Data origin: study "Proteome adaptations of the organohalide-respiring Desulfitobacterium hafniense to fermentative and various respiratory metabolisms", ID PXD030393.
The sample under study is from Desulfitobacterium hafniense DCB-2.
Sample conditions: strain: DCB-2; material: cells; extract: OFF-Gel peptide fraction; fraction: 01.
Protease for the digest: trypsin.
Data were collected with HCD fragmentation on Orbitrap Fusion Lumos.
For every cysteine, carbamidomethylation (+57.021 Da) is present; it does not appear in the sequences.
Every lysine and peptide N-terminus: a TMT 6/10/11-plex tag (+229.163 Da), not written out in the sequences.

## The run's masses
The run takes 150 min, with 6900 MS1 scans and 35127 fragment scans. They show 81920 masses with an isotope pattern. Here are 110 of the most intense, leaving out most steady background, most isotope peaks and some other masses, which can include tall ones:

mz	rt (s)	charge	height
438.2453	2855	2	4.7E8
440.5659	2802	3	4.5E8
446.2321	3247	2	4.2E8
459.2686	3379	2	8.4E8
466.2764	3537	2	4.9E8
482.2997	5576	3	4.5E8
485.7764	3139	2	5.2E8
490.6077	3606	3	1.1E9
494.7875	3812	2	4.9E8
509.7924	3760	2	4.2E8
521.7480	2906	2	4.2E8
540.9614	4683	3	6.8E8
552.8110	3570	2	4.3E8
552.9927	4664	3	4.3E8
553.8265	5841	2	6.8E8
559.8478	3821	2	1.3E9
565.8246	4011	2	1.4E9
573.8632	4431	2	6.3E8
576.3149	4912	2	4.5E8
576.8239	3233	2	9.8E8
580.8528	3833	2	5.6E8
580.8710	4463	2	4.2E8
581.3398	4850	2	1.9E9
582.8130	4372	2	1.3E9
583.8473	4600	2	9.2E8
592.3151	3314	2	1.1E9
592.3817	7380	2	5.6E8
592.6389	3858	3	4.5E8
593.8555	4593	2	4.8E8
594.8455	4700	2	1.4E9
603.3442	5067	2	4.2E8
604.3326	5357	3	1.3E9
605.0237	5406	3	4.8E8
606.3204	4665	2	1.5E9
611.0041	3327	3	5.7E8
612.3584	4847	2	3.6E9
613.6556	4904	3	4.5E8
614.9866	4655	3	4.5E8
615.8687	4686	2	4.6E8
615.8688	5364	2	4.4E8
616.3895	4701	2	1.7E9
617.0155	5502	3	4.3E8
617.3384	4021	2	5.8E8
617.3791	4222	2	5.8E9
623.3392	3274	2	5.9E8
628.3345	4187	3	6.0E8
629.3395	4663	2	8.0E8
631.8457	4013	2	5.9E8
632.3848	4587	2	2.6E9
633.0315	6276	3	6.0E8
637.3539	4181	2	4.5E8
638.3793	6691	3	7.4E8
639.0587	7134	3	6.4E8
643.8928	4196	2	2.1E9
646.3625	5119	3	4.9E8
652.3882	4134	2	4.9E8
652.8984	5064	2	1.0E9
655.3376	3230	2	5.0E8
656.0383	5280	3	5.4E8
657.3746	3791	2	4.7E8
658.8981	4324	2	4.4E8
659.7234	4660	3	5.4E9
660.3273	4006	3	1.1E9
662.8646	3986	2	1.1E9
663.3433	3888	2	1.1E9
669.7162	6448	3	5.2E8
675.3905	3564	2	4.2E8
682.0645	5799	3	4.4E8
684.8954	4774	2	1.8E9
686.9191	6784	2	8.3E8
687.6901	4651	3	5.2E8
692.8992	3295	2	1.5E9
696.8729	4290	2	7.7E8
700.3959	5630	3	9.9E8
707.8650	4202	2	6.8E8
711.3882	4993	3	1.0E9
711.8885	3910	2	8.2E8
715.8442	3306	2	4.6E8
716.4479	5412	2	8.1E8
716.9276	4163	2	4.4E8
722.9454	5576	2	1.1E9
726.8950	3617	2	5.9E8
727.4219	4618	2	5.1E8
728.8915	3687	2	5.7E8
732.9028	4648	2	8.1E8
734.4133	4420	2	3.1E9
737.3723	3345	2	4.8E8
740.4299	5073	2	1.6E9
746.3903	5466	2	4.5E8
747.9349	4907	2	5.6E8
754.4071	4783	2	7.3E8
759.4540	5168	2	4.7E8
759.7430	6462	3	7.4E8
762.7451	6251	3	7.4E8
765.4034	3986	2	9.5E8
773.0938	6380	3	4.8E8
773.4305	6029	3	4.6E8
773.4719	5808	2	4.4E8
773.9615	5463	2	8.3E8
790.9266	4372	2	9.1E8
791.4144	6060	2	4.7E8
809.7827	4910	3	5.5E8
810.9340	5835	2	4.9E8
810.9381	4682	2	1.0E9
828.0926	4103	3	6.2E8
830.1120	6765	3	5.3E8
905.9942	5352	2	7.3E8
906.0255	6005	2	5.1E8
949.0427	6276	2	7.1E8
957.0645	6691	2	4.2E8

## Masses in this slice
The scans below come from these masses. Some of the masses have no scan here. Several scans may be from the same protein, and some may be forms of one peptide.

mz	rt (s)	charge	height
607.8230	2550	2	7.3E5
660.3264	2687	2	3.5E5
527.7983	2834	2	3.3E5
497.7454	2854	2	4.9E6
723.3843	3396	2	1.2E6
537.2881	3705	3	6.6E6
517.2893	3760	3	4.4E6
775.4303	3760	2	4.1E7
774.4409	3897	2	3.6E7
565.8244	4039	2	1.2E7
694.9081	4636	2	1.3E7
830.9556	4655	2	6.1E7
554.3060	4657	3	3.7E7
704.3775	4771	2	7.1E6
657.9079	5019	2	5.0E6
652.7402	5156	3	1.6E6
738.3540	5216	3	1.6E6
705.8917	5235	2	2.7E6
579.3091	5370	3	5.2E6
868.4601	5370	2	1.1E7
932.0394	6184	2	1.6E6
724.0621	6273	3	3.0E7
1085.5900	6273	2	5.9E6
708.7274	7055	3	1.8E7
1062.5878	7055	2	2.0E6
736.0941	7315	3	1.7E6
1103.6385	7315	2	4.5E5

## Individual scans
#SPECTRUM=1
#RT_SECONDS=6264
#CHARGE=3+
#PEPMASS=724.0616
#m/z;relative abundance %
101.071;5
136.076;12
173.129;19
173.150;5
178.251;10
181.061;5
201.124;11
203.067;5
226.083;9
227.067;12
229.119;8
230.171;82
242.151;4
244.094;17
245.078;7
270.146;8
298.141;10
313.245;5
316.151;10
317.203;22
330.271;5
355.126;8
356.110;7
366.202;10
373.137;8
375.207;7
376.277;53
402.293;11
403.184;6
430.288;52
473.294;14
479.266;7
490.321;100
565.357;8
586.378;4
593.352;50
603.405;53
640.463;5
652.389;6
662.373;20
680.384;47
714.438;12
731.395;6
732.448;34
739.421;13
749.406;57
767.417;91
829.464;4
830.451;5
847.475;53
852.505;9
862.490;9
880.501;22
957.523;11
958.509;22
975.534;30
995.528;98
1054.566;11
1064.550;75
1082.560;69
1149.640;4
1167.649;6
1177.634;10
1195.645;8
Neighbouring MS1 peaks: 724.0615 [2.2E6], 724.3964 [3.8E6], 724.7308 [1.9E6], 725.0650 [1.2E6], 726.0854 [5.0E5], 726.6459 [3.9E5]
Sequence: SIYSSLDSIQDELNK 99%
Ion assignments: 101.071 = immonium Q; 136.076 = immonium Y; 173.129 = int. SL-CO; 201.124 = int. SL; 203.067 = int. DS; 227.067 = int. DE-H2O; 229.119 = int. LD; 230.171 = intact tag; 242.151 = int. IQ; 244.094 = int. QD; 245.078 = int. DE; 298.141 = int. SLD-H2O; 316.151 = int. SLD; 317.203 = b1; 355.126 = int. QDE-H2O; 373.137 = int. QDE; 376.277 = y1; 402.293 = a2; 403.184 = int. SSLD; 430.288 = b2; 473.294 = y2-NH3; 479.266 = y6-H2O++; 490.321 = y2; 565.357 = a3; 586.378 = y3-NH3; 593.352 = b3; 603.405 = y3; 652.389 = a4; 662.373 = b4-H2O; 680.384 = b4; 714.438 = y4-H2O; 732.448 = y4; 739.421 = a5; 749.406 = b5-H2O; 767.417 = b5; 829.464 = y5-H2O; 830.451 = y5-NH3; 847.475 = y5; 852.505 = a6; 862.490 = b6-H2O; 880.501 = b6; 957.523 = y6-H2O; 958.509 = y6-NH3; 975.534 = y6; 995.528 = b7; 1054.566 = a8; 1064.550 = b8-H2O; 1082.560 = b8; 1167.649 = a9; 1177.634 = b9-H2O; 1195.645 = b9

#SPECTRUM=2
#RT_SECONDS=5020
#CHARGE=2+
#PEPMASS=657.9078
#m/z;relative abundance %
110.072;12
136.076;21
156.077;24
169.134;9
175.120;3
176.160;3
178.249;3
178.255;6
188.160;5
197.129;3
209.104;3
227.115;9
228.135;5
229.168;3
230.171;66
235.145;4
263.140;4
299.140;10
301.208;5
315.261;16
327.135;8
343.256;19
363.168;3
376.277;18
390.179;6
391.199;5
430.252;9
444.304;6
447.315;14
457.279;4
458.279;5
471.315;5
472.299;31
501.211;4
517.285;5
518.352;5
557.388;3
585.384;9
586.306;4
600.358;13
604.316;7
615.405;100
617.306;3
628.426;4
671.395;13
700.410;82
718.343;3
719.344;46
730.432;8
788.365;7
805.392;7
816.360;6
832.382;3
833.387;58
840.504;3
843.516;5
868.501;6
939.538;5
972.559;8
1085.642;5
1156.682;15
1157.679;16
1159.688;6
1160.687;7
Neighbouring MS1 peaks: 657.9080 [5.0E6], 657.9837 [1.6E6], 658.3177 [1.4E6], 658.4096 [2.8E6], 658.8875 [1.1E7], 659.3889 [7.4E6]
Sequence: IELDPAAK 99%
Ion assignments: 230.171 = intact tag; 315.261 = a1; 343.256 = b1; 376.277 = y1; 444.304 = a2; 447.315 = y2; 472.299 = b2; 518.352 = y3; 557.388 = a3; 585.384 = b3; 615.405 = y4; 700.410 = b4; 730.432 = y5; 840.504 = a6; 843.516 = y6; 868.501 = b6; 939.538 = b7; 972.559 = y7

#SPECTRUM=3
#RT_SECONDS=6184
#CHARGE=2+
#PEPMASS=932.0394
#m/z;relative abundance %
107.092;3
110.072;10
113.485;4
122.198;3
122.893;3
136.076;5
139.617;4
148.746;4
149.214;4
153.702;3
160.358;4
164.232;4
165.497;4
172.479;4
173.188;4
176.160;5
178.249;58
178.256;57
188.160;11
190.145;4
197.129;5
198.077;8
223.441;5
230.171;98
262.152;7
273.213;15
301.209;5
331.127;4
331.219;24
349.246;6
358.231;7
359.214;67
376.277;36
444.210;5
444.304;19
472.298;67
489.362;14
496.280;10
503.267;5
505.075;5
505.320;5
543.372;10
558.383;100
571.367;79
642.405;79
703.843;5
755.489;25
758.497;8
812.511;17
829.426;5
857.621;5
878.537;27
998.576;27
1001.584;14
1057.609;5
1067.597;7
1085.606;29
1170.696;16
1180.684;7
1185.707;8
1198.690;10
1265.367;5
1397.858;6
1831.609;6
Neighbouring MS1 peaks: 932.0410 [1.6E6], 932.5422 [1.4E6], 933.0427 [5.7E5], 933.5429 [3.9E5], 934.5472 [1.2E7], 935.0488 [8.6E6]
Sequence: unassigned

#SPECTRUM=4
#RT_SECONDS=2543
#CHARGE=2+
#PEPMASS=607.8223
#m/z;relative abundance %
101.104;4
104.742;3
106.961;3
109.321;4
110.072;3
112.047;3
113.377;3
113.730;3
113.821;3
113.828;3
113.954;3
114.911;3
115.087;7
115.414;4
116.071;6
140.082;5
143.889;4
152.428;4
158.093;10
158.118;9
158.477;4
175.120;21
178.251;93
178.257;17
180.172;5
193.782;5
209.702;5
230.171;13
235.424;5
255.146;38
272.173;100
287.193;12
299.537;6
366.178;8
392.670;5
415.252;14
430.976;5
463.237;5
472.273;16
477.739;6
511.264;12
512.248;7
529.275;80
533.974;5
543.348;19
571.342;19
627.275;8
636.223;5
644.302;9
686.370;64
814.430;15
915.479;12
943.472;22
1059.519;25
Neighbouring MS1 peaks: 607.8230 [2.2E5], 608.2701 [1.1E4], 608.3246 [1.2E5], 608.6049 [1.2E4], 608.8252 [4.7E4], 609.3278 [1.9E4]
Sequence: GQGVN(deam)QEPR 99%
Ion assignments: 158.093 = y1-NH3; 175.120 = y1; 230.171 = intact tag; 255.146 = y2-NH3; 272.173 = y2; 287.193 = b1; 415.252 = b2; 472.273 = b3; 511.264 = y4-H2O; 512.248 = y4-NH3; 529.275 = y4; 543.348 = a4; 571.342 = b4; 627.275 = y5-NH3; 644.302 = y5; 686.370 = b5; 814.430 = b6; 915.479 = a7; 943.472 = b7

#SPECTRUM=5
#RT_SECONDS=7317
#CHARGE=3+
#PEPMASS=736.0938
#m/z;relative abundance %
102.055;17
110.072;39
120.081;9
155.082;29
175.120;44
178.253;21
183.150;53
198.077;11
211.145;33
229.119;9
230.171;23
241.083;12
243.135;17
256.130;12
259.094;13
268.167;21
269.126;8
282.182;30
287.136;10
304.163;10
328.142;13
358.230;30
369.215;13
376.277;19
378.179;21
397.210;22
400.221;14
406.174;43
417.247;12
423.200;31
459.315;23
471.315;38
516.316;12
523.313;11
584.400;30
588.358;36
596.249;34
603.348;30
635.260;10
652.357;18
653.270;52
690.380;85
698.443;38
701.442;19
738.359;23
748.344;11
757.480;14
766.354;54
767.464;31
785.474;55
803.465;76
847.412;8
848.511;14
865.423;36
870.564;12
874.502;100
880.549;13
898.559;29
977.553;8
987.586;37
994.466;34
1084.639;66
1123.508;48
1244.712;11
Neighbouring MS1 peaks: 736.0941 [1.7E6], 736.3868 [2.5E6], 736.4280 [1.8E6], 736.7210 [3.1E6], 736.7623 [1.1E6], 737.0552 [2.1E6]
Sequence: QILNSIPGLEFIEM(ox)K 99%
Ion assignments: 102.055 = immonium E; 120.081 = immonium F; 230.171 = intact tag; 358.230 = b1; 376.277 = y1; 459.315 = y2-CH4SO; 471.315 = b2; 523.313 = y2; 584.400 = b3; 588.358 = y3-CH4SO; 652.357 = y3; 698.443 = b4; 701.442 = y4-CH4SO; 757.480 = a5; 767.464 = b5-H2O; 785.474 = b5; 848.511 = y5-CH4SO; 870.564 = a6; 880.549 = b6-H2O; 898.559 = b6; 977.553 = y6-CH4SO; 1244.712 = y9-CH4SO

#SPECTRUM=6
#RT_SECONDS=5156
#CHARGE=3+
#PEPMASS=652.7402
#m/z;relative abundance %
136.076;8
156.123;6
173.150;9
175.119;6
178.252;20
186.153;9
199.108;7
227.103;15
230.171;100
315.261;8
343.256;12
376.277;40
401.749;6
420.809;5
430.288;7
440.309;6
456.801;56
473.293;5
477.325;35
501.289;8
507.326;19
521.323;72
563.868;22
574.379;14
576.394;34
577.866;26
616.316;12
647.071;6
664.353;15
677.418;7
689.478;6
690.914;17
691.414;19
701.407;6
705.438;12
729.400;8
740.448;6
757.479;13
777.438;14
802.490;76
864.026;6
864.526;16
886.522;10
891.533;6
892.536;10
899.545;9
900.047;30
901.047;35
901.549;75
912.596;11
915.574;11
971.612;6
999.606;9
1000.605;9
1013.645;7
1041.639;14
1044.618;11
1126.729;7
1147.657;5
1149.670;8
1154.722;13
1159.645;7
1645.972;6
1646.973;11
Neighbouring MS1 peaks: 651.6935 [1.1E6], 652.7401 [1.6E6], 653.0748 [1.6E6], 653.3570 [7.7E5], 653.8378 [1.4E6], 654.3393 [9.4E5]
Sequence: PLKDELPEVTK 99%
Ion assignments: 199.108 = int. PE-CO; 227.103 = int. PE; 230.171 = intact tag; 376.277 = y1; 401.749 = y5++; 440.309 = b2; 456.801 = b4++; 473.293 = int. KD; 477.325 = y2; 521.323 = b5++; 576.394 = y3; 577.866 = b6++; 647.071 = precursor-NH3+++; 690.914 = b8++; 691.414 = b8++ iso1; 705.438 = y4; 740.448 = b9++; 802.490 = y5; 912.596 = b4; 915.574 = y6; 1013.645 = a5; 1041.639 = b5; 1044.618 = y7; 1126.729 = a6; 1154.722 = b6; 1159.645 = y8

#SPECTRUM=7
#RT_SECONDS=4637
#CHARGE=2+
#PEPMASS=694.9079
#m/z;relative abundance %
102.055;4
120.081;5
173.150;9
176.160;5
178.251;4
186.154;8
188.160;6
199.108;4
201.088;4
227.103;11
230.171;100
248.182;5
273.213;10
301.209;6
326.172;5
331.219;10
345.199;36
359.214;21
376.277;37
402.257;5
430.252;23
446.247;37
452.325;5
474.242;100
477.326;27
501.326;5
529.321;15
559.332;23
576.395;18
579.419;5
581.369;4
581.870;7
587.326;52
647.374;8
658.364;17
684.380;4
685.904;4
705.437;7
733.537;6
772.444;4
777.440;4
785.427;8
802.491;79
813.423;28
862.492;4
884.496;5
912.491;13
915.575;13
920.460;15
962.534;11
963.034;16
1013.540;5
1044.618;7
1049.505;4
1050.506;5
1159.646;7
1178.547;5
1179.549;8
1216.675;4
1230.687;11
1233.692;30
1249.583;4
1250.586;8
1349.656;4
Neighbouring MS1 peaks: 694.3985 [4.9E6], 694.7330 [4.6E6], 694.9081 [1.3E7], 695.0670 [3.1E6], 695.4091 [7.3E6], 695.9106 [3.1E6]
Against scan 6, this peptide measures about 567.40 Da lighter. Recurring here: scan 6's y1, y2, y3, y4, y5, y6 and y7. Shifted by that mass: scan 6's b4 to 345.199 (b1 here), b5 to 474.242 (b2 here), b6 to 587.326 (b3 here).
Sequence: DELPEVTK 99%
Ion assignments: 102.055 = immonium E; 199.108 = int. PE-CO; 227.103 = int. PE; 230.171 = intact tag; 326.172 = int. PEV; 345.199 = b1; 376.277 = y1; 446.247 = a2; 474.242 = b2; 477.326 = y2; 559.332 = a3; 576.395 = y3; 587.326 = b3; 684.380 = b4; 685.904 = precursor-H2O++; 705.437 = y4; 785.427 = a5; 802.491 = y5; 813.423 = b5; 884.496 = a6; 912.491 = b6; 915.575 = y6; 1013.540 = b7; 1044.618 = y7

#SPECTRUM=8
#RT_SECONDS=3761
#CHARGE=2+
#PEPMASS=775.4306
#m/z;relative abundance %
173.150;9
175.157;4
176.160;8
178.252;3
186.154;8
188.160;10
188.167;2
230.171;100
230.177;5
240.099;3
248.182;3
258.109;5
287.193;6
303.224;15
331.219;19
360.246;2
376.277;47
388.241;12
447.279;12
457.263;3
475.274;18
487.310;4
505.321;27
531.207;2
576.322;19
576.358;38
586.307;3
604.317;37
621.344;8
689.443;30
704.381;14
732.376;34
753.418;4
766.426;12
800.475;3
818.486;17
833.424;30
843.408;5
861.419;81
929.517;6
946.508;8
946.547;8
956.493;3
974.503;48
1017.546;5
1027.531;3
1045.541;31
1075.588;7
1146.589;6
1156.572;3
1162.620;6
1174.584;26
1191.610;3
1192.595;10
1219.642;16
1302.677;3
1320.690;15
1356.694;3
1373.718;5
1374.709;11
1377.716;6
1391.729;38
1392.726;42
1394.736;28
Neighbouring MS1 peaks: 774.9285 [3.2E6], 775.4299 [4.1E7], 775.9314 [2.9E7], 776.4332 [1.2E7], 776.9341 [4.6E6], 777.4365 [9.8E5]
Sequence: TGSEQELAEK 99%
Ion assignments: 230.171 = intact tag; 240.099 = int. EQ-H2O; 258.109 = int. EQ; 303.224 = a1; 331.219 = b1; 360.246 = a2; 376.277 = y1; 388.241 = b2; 447.279 = a3; 457.263 = b3-H2O; 475.274 = b3; 487.310 = y2-H2O; 505.321 = y2; 576.322 = a4; 576.358 = y3; 586.307 = b4-H2O; 604.317 = b4; 689.443 = y4; 704.381 = a5; 732.376 = b5; 766.426 = precursor-H2O++; 800.475 = y5-H2O; 818.486 = y5; 833.424 = a6; 843.408 = b6-H2O; 861.419 = b6; 929.517 = y6-NH3; 946.508 = a7; 946.547 = y6; 956.493 = b7-H2O; 974.503 = b7; 1017.546 = a8; 1027.531 = b8-H2O; 1045.541 = b8; 1075.588 = y7; 1146.589 = a9; 1156.572 = b9-H2O; 1162.620 = y8; 1174.584 = b9; 1219.642 = y9

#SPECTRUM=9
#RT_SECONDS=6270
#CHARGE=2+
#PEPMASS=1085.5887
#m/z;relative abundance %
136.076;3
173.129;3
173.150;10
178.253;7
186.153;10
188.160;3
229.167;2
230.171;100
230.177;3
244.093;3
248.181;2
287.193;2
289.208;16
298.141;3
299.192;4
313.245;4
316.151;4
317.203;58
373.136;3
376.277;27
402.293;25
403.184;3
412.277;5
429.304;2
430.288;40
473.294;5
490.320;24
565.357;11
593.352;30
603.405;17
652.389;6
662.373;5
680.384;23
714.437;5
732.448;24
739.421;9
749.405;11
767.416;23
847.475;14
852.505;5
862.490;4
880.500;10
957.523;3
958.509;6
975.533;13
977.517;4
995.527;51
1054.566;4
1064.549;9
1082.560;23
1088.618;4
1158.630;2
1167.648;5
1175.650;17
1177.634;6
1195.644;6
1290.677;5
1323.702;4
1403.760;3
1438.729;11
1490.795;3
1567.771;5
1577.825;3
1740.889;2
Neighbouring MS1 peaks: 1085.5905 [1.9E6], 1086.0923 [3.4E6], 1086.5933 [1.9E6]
The same neutral mass as scan 1, at another charge and at about the same time. Shared peaks include that scan's b8, b9, y1, y2, y3, y4, y5 and y6.
Sequence: SIYSSLDSIQDELNK 99%
Ion assignments: 136.076 = immonium Y; 230.171 = intact tag; 244.093 = int. QD; 289.208 = a1; 298.141 = int. SLD-H2O; 316.151 = int. SLD; 317.203 = b1; 373.136 = int. QDE; 376.277 = y1; 402.293 = a2; 403.184 = int. SSLD; 412.277 = b2-H2O; 430.288 = b2; 473.294 = y2-NH3; 490.320 = y2; 565.357 = a3; 593.352 = b3; 603.405 = y3; 652.389 = a4; 662.373 = b4-H2O; 680.384 = b4; 714.437 = y4-H2O; 732.448 = y4; 739.421 = a5; 749.405 = b5-H2O; 767.416 = b5; 847.475 = y5; 852.505 = a6; 862.490 = b6-H2O; 880.500 = b6; 957.523 = y6-H2O; 958.509 = y6-NH3; 975.533 = y6; 977.517 = b7-H2O; 995.527 = b7; 1054.566 = a8; 1064.549 = b8-H2O; 1082.560 = b8; 1088.618 = y7; 1158.630 = y8-NH3; 1167.648 = a9; 1175.650 = y8; 1177.634 = b9-H2O; 1195.644 = b9; 1290.677 = y9; 1323.702 = b10; 1403.760 = y10; 1438.729 = b11; 1490.795 = y11; 1567.771 = b12; 1577.825 = y12; 1740.889 = y13

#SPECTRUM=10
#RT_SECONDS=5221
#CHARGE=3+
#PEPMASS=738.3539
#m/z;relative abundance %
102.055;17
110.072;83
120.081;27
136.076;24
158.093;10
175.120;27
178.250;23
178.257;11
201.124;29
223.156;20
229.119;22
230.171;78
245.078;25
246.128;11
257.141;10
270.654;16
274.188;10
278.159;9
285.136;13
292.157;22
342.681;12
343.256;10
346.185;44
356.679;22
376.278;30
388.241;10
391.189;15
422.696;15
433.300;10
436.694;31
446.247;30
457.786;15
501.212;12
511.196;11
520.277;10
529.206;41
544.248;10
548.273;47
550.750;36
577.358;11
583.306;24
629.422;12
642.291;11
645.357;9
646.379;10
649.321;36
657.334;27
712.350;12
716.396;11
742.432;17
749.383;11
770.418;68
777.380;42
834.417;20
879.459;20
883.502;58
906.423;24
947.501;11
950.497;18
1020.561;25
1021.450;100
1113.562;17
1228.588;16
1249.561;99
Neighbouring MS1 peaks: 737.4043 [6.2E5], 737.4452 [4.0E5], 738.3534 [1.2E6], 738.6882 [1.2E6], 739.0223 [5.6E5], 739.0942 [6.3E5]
Sequence: TDHECIDYAYALEEVR 99%
Ion assignments: 102.055 = immonium E; 110.072 = immonium H; 136.076 = immonium Y; 158.093 = y1-NH3; 175.120 = y1; 230.171 = intact tag; 274.188 = y2; 292.157 = b3++; 356.679 = b4++; 436.694 = b5++; 446.247 = b2; 550.750 = b7++; 583.306 = b3; 645.357 = y5; 712.350 = b4; 716.396 = y6; 879.459 = y7; 950.497 = y8; 1113.562 = y9; 1228.588 = y10

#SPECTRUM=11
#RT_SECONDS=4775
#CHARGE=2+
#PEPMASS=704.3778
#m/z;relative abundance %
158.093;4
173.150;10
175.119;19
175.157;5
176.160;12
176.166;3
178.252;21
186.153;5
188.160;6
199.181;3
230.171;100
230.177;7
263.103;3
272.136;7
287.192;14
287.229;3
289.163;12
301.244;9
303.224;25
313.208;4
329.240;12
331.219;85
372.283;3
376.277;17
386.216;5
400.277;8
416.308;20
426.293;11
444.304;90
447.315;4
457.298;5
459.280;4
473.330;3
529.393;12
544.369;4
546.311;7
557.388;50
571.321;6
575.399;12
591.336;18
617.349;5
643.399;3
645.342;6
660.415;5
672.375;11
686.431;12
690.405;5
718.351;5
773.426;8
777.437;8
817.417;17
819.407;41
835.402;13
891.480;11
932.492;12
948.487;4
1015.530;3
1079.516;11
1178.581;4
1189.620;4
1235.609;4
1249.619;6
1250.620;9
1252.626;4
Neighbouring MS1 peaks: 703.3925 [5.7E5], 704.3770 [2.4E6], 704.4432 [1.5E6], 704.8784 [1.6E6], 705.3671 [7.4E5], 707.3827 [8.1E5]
Sequence: VFDVSNVENR 99%
Ion assignments: 158.093 = y1-NH3; 175.119 = y1; 230.171 = intact tag; 272.136 = y2-NH3; 289.163 = y2; 301.244 = a1; 329.240 = b1; 591.336 = b3; 690.405 = b4; 718.351 = y6; 777.437 = b5; 817.417 = y7; 891.480 = b6; 1079.516 = y9

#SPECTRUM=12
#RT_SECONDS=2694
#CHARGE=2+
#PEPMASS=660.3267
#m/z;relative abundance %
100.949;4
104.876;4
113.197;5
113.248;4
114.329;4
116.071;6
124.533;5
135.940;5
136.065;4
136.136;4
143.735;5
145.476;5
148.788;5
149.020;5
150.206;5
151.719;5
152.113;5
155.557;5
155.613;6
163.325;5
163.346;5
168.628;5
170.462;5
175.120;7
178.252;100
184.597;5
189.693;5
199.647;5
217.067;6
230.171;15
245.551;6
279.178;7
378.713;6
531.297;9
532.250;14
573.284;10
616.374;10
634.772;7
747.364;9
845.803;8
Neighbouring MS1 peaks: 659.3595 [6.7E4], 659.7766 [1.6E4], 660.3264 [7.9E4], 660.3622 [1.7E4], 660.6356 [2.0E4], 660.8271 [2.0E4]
Sequence: no peptide assigned

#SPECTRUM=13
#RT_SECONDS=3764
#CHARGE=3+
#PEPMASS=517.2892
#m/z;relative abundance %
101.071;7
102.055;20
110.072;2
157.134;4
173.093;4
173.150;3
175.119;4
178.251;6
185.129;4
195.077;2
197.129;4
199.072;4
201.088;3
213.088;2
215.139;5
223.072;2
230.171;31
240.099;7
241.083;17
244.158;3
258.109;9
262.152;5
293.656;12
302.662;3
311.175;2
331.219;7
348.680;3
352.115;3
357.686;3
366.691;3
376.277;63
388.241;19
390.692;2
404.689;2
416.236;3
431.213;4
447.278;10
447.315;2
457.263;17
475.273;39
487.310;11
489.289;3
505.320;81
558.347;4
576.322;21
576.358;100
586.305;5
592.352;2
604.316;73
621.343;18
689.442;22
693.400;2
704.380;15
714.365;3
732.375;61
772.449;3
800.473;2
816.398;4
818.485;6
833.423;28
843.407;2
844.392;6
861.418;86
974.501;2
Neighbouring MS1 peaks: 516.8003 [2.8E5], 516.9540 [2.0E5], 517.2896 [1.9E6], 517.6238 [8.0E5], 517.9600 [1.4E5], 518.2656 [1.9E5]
The same neutral mass as scan 8, at another charge and at about the same time. The peaks in common include that scan's b5, b6, b7, y1, y2, y3, y4 and y5.
Sequence: TGSEQELAEK 99%
Ion assignments: 101.071 = immonium Q; 102.055 = immonium E; 157.134 = int. LA-CO; 173.093 = int. AE-CO; 185.129 = int. LA; 201.088 = int. AE; 230.171 = intact tag; 240.099 = int. EQ-H2O; 244.158 = y2-H2O++; 258.109 = int. EQ; 331.219 = b1; 376.277 = y1; 388.241 = b2; 447.278 = a3; 457.263 = b3-H2O; 475.273 = b3; 487.310 = y2-H2O; 505.320 = y2; 558.347 = y3-H2O; 576.322 = a4; 576.358 = y3; 586.305 = b4-H2O; 604.316 = b4; 689.442 = y4; 704.380 = a5; 714.365 = b5-H2O; 732.375 = b5; 800.473 = y5-H2O; 818.485 = y5; 833.423 = a6; 843.407 = b6-H2O; 844.392 = b6-NH3; 861.418 = b6; 974.501 = b7

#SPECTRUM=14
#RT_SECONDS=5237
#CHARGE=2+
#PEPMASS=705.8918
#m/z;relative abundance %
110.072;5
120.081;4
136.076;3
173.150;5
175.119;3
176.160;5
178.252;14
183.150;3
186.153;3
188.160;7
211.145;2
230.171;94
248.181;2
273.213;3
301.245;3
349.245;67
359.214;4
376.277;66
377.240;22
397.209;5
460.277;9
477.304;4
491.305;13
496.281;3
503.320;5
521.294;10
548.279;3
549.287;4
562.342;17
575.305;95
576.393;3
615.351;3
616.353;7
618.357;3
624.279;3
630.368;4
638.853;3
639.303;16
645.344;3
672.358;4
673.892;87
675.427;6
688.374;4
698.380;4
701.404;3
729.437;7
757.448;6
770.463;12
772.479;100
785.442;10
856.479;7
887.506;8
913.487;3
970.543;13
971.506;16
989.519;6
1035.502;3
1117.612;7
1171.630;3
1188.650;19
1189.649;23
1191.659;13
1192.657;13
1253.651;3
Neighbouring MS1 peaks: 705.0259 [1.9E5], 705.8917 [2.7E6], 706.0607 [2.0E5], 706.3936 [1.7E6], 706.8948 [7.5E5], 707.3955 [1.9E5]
Sequence: FM(ox)DPLADK 99%
Ion assignments: 120.081 = immonium F; 230.171 = intact tag; 349.245 = a1; 376.277 = y1; 377.240 = b1; 397.209 = int. DPLA; 460.277 = b2-CH4SO; 491.305 = y2; 496.281 = a2; 562.342 = y3; 575.305 = b3-CH4SO; 639.303 = b3; 672.358 = b4-CH4SO; 673.892 = precursor-CH4SO++; 675.427 = y4; 772.479 = y5; 785.442 = b5-CH4SO; 856.479 = b6-CH4SO; 887.506 = y6; 970.543 = y7-CH4SO; 971.506 = b7-CH4SO; 1035.502 = b7

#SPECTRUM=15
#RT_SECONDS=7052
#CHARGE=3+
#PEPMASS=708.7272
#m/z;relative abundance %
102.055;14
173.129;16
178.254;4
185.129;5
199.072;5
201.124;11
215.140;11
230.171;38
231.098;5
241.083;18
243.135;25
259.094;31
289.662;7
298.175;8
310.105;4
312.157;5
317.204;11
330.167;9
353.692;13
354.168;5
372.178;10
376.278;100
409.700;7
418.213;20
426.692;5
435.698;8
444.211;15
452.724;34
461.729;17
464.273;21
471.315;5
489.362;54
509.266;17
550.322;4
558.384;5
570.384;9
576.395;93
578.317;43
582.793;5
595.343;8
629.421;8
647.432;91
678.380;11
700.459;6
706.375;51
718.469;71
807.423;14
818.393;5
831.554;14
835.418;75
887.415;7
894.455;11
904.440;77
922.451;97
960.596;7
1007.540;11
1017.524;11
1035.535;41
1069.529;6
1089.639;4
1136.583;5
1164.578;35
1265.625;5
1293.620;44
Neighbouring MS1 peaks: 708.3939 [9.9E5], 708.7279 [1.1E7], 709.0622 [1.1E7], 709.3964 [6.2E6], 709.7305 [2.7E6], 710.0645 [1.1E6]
Sequence: SFNQESLEELAASLK 99%
Ion assignments: 102.055 = immonium E; 173.129 = int. SL-CO; 185.129 = int. LA; 201.124 = int. SL; 215.140 = int. LE-CO; 230.171 = intact tag; 231.098 = int. EE-CO; 241.083 = int. EE-H2O; 243.135 = int. LE; 259.094 = int. EE; 312.157 = int. ESL-H2O; 317.204 = b1; 330.167 = int. ESL; 354.168 = int. LEE-H2O; 372.178 = int. LEE; 376.278 = y1; 464.273 = b2; 489.362 = y2; 550.322 = a3; 558.384 = y3-H2O; 576.395 = y3; 578.317 = b3; 629.421 = y4-H2O; 647.432 = y4; 678.380 = a4; 700.459 = y5-H2O; 706.375 = b4; 718.469 = y5; 807.423 = a5; 818.393 = b5-NH3; 831.554 = y6; 835.418 = b5; 894.455 = a6; 904.440 = b6-H2O; 922.451 = b6; 960.596 = y7; 1007.540 = a7; 1017.524 = b7-H2O; 1035.535 = b7; 1089.639 = y8; 1136.583 = a8; 1164.578 = b8; 1265.625 = a9; 1293.620 = b9

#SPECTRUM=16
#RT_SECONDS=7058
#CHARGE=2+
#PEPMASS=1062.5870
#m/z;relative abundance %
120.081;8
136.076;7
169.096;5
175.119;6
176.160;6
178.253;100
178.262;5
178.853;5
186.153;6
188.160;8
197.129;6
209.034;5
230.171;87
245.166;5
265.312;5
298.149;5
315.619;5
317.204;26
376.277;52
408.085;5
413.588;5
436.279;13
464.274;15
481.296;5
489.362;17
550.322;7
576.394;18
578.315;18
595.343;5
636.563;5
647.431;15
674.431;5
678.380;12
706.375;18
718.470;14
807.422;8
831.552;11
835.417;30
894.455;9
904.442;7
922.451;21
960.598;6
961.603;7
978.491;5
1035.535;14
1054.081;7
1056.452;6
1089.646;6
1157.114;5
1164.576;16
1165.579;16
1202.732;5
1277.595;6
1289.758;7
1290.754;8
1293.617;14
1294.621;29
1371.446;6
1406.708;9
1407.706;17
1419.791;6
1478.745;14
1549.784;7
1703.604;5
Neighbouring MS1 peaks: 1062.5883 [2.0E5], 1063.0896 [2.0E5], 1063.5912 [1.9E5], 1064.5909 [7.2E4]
Same neutral mass as scan 15, in a different charge state and at about the same time. The peaks in common include that scan's y1, y2, y3, y4, y5, y6, y7 and y8.
Sequence: SFNQESLEELAASLK 99%
Ion assignments: 120.081 = immonium F; 230.171 = intact tag; 317.204 = b1; 376.277 = y1; 436.279 = a2; 464.274 = b2; 489.362 = y2; 550.322 = a3; 576.394 = y3; 578.315 = b3; 647.431 = y4; 678.380 = a4; 706.375 = b4; 718.470 = y5; 807.422 = a5; 831.552 = y6; 835.417 = b5; 894.455 = a6; 904.442 = b6-H2O; 922.451 = b6; 960.598 = y7; 1035.535 = b7; 1054.081 = precursor-NH3++; 1089.646 = y8; 1164.576 = b8; 1165.579 = b8 iso1; 1202.732 = y9; 1289.758 = y10; 1290.754 = y10 iso1; 1293.617 = b9; 1406.708 = b10

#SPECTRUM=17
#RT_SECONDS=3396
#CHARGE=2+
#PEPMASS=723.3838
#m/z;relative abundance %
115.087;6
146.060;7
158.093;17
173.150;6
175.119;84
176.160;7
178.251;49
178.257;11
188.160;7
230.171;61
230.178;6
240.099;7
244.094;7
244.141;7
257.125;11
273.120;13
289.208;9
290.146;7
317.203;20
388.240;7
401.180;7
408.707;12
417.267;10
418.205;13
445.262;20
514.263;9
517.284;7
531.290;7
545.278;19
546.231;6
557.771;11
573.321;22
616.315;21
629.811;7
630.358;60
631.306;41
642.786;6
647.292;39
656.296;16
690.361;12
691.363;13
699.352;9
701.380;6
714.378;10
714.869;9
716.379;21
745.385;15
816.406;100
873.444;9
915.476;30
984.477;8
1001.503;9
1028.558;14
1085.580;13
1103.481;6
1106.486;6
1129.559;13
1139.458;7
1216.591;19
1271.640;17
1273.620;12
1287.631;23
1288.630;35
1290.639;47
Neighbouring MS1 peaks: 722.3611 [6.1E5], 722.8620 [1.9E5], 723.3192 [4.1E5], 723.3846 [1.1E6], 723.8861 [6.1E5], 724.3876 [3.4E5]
Sequence: SQQQDVLGADR 99%
Ion assignments: 158.093 = y1-NH3; 175.119 = y1; 230.171 = intact tag; 244.094 = int. QD; 257.125 = int. QQ; 273.120 = y2-NH3; 289.208 = a1; 290.146 = y2; 317.203 = b1; 401.180 = y4-NH3; 417.267 = a2; 418.205 = y4; 445.262 = b2; 514.263 = y5-NH3; 531.290 = y5; 573.321 = b3; 630.358 = y6; 701.380 = b4; 714.378 = precursor-H2O++; 714.869 = precursor-NH3++; 745.385 = y7; 816.406 = b5; 873.444 = y8; 915.476 = b6; 984.477 = y9-NH3; 1001.503 = y9; 1028.558 = b7; 1085.580 = b8; 1129.559 = y10; 1271.640 = b10

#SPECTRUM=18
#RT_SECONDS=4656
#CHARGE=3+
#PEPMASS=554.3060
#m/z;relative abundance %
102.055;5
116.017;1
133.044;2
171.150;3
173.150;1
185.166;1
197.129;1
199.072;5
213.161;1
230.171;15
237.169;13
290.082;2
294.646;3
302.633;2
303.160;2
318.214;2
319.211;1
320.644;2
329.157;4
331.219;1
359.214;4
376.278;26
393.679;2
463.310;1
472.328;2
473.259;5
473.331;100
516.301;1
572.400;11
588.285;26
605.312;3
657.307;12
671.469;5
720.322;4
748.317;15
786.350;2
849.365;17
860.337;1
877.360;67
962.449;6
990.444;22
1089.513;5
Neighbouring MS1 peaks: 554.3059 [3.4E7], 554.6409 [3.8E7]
Sequence: ENDCEIVVPK 99%
Ion assignments: 102.055 = immonium E; 133.044 = immonium C(cam); 185.166 = int. IV-CO; 197.129 = int. VP; 213.161 = int. IV; 230.171 = intact tag; 237.169 = y2++; 290.082 = int. CE; 331.219 = a1; 359.214 = b1; 376.278 = y1; 473.259 = b2; 473.331 = y2; 572.400 = y3; 588.285 = b3; 671.469 = y4; 720.322 = a4; 748.317 = b4; 849.365 = a5; 860.337 = b5-NH3; 877.360 = b5; 962.449 = a6; 990.444 = b6; 1089.513 = b7

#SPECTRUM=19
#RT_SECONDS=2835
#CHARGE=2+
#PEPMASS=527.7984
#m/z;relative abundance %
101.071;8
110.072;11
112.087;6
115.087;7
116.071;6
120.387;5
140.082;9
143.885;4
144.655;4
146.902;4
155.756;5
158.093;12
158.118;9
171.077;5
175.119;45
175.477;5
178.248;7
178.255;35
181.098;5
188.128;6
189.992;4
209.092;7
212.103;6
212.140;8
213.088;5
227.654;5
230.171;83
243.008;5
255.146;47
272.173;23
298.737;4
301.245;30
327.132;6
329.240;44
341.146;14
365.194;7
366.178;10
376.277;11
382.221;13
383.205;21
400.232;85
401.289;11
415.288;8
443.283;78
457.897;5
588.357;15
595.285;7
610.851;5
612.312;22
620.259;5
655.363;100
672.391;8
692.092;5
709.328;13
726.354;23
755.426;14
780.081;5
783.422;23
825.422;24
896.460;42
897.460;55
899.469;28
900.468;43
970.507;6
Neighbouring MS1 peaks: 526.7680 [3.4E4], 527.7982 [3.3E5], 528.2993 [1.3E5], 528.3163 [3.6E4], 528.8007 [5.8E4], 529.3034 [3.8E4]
Sequence: VNPDQPR 98%
Ion assignments: 101.071 = immonium Q; 112.087 = immonium R-NH3; 158.093 = y1-NH3; 175.119 = y1; 212.103 = int. NP; 213.088 = int. PD; 230.171 = intact tag; 255.146 = y2-NH3; 272.173 = y2; 301.245 = a1; 327.132 = int. NPD; 329.240 = b1; 341.146 = int. PDQ; 382.221 = y3-H2O; 383.205 = y3-NH3; 400.232 = y3; 415.288 = a2; 443.283 = b2; 595.285 = y5-NH3; 612.312 = y5; 655.363 = b4; 709.328 = y6-NH3; 726.354 = y6; 755.426 = a5; 783.422 = b5

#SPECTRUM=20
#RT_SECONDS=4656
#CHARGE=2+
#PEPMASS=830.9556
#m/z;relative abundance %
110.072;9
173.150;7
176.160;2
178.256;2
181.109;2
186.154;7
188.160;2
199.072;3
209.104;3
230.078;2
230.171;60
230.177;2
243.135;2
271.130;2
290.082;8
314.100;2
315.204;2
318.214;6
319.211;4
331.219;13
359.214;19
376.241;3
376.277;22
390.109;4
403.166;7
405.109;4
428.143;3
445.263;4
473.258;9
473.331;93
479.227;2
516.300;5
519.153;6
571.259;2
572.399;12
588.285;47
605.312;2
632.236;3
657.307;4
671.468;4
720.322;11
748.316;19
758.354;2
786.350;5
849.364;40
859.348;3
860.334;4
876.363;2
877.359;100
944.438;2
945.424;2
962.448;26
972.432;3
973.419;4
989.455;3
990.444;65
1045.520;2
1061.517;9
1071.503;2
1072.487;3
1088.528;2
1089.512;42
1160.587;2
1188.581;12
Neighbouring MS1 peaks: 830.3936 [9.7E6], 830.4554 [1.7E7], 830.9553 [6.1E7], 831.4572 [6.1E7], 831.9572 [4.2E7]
The same neutral mass as scan 18, in a different charge state and at about the same time. Shared peaks include that scan's b4, b5, b6, b7, y1, y2, y3 and y4.
Sequence: ENDCEIVVPK 99%
Ion assignments: 230.078 = int. ND; 230.171 = intact tag; 243.135 = int. EI; 290.082 = int. CE; 331.219 = a1; 359.214 = b1; 376.277 = y1; 390.109 = int. NDC; 403.166 = int. CEI; 405.109 = int. DCE; 445.263 = a2; 473.258 = b2; 473.331 = y2; 519.153 = int. NDCE; 571.259 = b3-NH3; 572.399 = y3; 588.285 = b3; 671.468 = y4; 720.322 = a4; 748.316 = b4; 849.364 = a5; 859.348 = b5-H2O; 860.334 = b5-NH3; 877.359 = b5; 962.448 = a6; 972.432 = b6-H2O; 973.419 = b6-NH3; 990.444 = b6; 1061.517 = a7; 1071.503 = b7-H2O; 1072.487 = b7-NH3; 1089.512 = b7; 1160.587 = a8; 1188.581 = b8

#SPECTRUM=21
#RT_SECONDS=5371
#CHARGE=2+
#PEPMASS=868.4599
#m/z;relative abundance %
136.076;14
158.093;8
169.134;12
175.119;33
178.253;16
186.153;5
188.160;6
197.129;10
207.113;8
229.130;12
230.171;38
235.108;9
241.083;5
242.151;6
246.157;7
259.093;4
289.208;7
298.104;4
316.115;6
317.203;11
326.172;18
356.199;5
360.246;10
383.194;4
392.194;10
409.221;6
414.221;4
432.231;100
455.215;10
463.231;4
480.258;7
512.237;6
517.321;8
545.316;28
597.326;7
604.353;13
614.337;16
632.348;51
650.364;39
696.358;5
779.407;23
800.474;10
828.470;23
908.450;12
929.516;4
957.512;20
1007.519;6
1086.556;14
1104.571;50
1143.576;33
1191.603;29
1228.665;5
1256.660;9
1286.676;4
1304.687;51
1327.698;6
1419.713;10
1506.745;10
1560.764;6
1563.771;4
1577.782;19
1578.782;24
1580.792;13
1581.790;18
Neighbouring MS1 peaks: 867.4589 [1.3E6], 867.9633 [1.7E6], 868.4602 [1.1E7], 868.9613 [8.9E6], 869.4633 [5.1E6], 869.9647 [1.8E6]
Sequence: SDLSPVEEGLAYAR 99%
Ion assignments: 136.076 = immonium Y; 158.093 = y1-NH3; 169.134 = int. PV-CO; 175.119 = y1; 197.129 = int. PV; 207.113 = int. AY-CO; 229.130 = y2-NH3; 230.171 = intact tag; 235.108 = int. AY; 241.083 = int. EE-H2O; 242.151 = int. GLA; 246.157 = y2; 259.093 = int. EE; 289.208 = a1; 298.104 = int. EEG-H2O; 316.115 = int. EEG; 317.203 = b1; 326.172 = int. PVE; 392.194 = y3-NH3; 409.221 = y3; 414.221 = b2-H2O; 432.231 = b2; 455.215 = int. PVEE; 463.231 = y4-NH3; 480.258 = y4; 512.237 = int. PVEEG; 517.321 = a3; 545.316 = b3; 604.353 = a4; 614.337 = b4-H2O; 632.348 = b4; 650.364 = y6; 779.407 = y7; 800.474 = a6; 828.470 = b6; 908.450 = y8; 929.516 = a7; 957.512 = b7; 1007.519 = y9; 1086.556 = b8; 1104.571 = y10; 1143.576 = b9; 1191.603 = y11; 1228.665 = a10; 1256.660 = b10; 1286.676 = y12-H2O; 1304.687 = y12; 1327.698 = b11; 1419.713 = y13

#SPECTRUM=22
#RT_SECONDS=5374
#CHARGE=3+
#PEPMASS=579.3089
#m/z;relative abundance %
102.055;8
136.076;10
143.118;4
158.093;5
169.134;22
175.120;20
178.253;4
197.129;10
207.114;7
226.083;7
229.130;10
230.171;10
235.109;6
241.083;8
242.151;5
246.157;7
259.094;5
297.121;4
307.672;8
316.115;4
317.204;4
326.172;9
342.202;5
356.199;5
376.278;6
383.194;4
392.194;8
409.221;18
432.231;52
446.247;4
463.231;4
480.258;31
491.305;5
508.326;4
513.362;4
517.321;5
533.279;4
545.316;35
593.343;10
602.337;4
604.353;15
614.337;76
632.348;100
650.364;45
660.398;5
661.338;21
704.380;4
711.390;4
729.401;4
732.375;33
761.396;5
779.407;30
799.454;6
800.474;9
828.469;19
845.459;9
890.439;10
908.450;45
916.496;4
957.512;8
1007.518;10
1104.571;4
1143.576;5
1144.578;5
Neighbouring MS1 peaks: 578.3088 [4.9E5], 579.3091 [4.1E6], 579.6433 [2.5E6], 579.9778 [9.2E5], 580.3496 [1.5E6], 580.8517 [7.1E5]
Same neutral mass as scan 21, at another charge and at about the same time. Shared peaks include scan 21's y2, y3, y4, y6, y7, y8, y9 and y10.
Sequence: SDLSPVEEGLAYAR 99%
Ion assignments: 102.055 = immonium E; 136.076 = immonium Y; 158.093 = y1-NH3; 169.134 = int. PV-CO; 175.120 = y1; 197.129 = int. PV; 207.114 = int. AY-CO; 229.130 = y2-NH3; 230.171 = intact tag; 235.109 = int. AY; 241.083 = int. EE-H2O; 242.151 = int. GLA; 246.157 = y2; 259.094 = int. EE; 316.115 = int. EEG; 317.204 = b1; 326.172 = int. PVE; 392.194 = y3-NH3; 409.221 = y3; 432.231 = b2; 463.231 = y4-NH3; 480.258 = y4; 517.321 = a3; 545.316 = b3; 593.343 = y5; 604.353 = a4; 614.337 = b4-H2O; 632.348 = b4; 650.364 = y6; 711.390 = b5-H2O; 729.401 = b5; 761.396 = y7-H2O; 779.407 = y7; 800.474 = a6; 828.469 = b6; 890.439 = y8-H2O; 908.450 = y8; 957.512 = b7; 1007.518 = y9; 1104.571 = y10; 1143.576 = b9; 1144.578 = b9 iso1

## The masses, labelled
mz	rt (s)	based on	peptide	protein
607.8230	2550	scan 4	GQGVN(deam)QEPR	Glycolate oxidase iron-sulfur subunit (B8FWM0)
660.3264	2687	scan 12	unlabelled	-
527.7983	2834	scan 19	VNPDQPR	ParB-like partition protein (B8G0K9)
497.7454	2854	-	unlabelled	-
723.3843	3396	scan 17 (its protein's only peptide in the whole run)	SQQQDVLGADR	Molybdopterin oxidoreductase (B8FXT6) (rests on one peptide)
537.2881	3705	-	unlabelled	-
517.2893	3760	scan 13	TGSEQELAEK	ParB-like partition protein (B8G0K9)
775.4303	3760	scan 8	TGSEQELAEK	ParB-like partition protein (B8G0K9)
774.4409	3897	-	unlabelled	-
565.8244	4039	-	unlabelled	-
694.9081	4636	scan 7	DELPEVTK	Glycolate oxidase iron-sulfur subunit (B8FWM0)
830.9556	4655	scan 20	ENDCEIVVPK	Glycolate oxidase iron-sulfur subunit (B8FWM0)
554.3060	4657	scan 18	ENDCEIVVPK	Glycolate oxidase iron-sulfur subunit (B8FWM0)
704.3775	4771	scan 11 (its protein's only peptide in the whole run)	VFDVSNVENR	Cyclase family protein (B8FU27) (rests on one peptide)
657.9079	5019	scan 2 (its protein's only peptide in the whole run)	IELDPAAK	MFS transporter (B8FXP6) (rests on one peptide)
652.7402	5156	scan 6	PLKDELPEVTK	Glycolate oxidase iron-sulfur subunit (B8FWM0)
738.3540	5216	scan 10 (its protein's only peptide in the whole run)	TDHECIDYAYALEEVR	ade (rests on one peptide)
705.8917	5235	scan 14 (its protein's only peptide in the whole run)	FM(ox)DPLADK	CDP-diacylglycerol--glycerol-3-phosphate 3-phosphatidyltransferase (B8G085) (rests on one peptide)
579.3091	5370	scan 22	SDLSPVEEGLAYAR	ParB-like partition protein (B8G0K9)
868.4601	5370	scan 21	SDLSPVEEGLAYAR	ParB-like partition protein (B8G0K9)
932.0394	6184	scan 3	unlabelled	-
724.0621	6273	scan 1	SIYSSLDSIQDELNK	Glycolate oxidase iron-sulfur subunit (B8FWM0)
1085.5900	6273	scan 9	SIYSSLDSIQDELNK	Glycolate oxidase iron-sulfur subunit (B8FWM0)
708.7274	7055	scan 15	SFNQESLEELAASLK	ParB-like partition protein (B8G0K9)
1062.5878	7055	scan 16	SFNQESLEELAASLK	ParB-like partition protein (B8G0K9)
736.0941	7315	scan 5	QILNSIPGLEFIEM(ox)K	Glycolate oxidase iron-sulfur subunit (B8FWM0)
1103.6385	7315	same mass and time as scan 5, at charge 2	QILNSIPGLEFIEM(ox)K	Glycolate oxidase iron-sulfur subunit (B8FWM0)

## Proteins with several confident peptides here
- Scans 1, 4, 5, 6, 7, 9, 18 and 20: 6 peptides of Glycolate oxidase iron-sulfur subunit (Dhaf_4517, B8FWM0). These scans cover residues 2-16, 164-174, 207-216 and 325-348 of its 434 residues.
- Scans 8, 13, 15, 16, 19, 21 and 22: 4 peptides of ParB-like partition protein (Dhaf_4953, B8G0K9). These scans cover residues 35-41, 43-57, 100-109 and 118-131 of its 283 residues.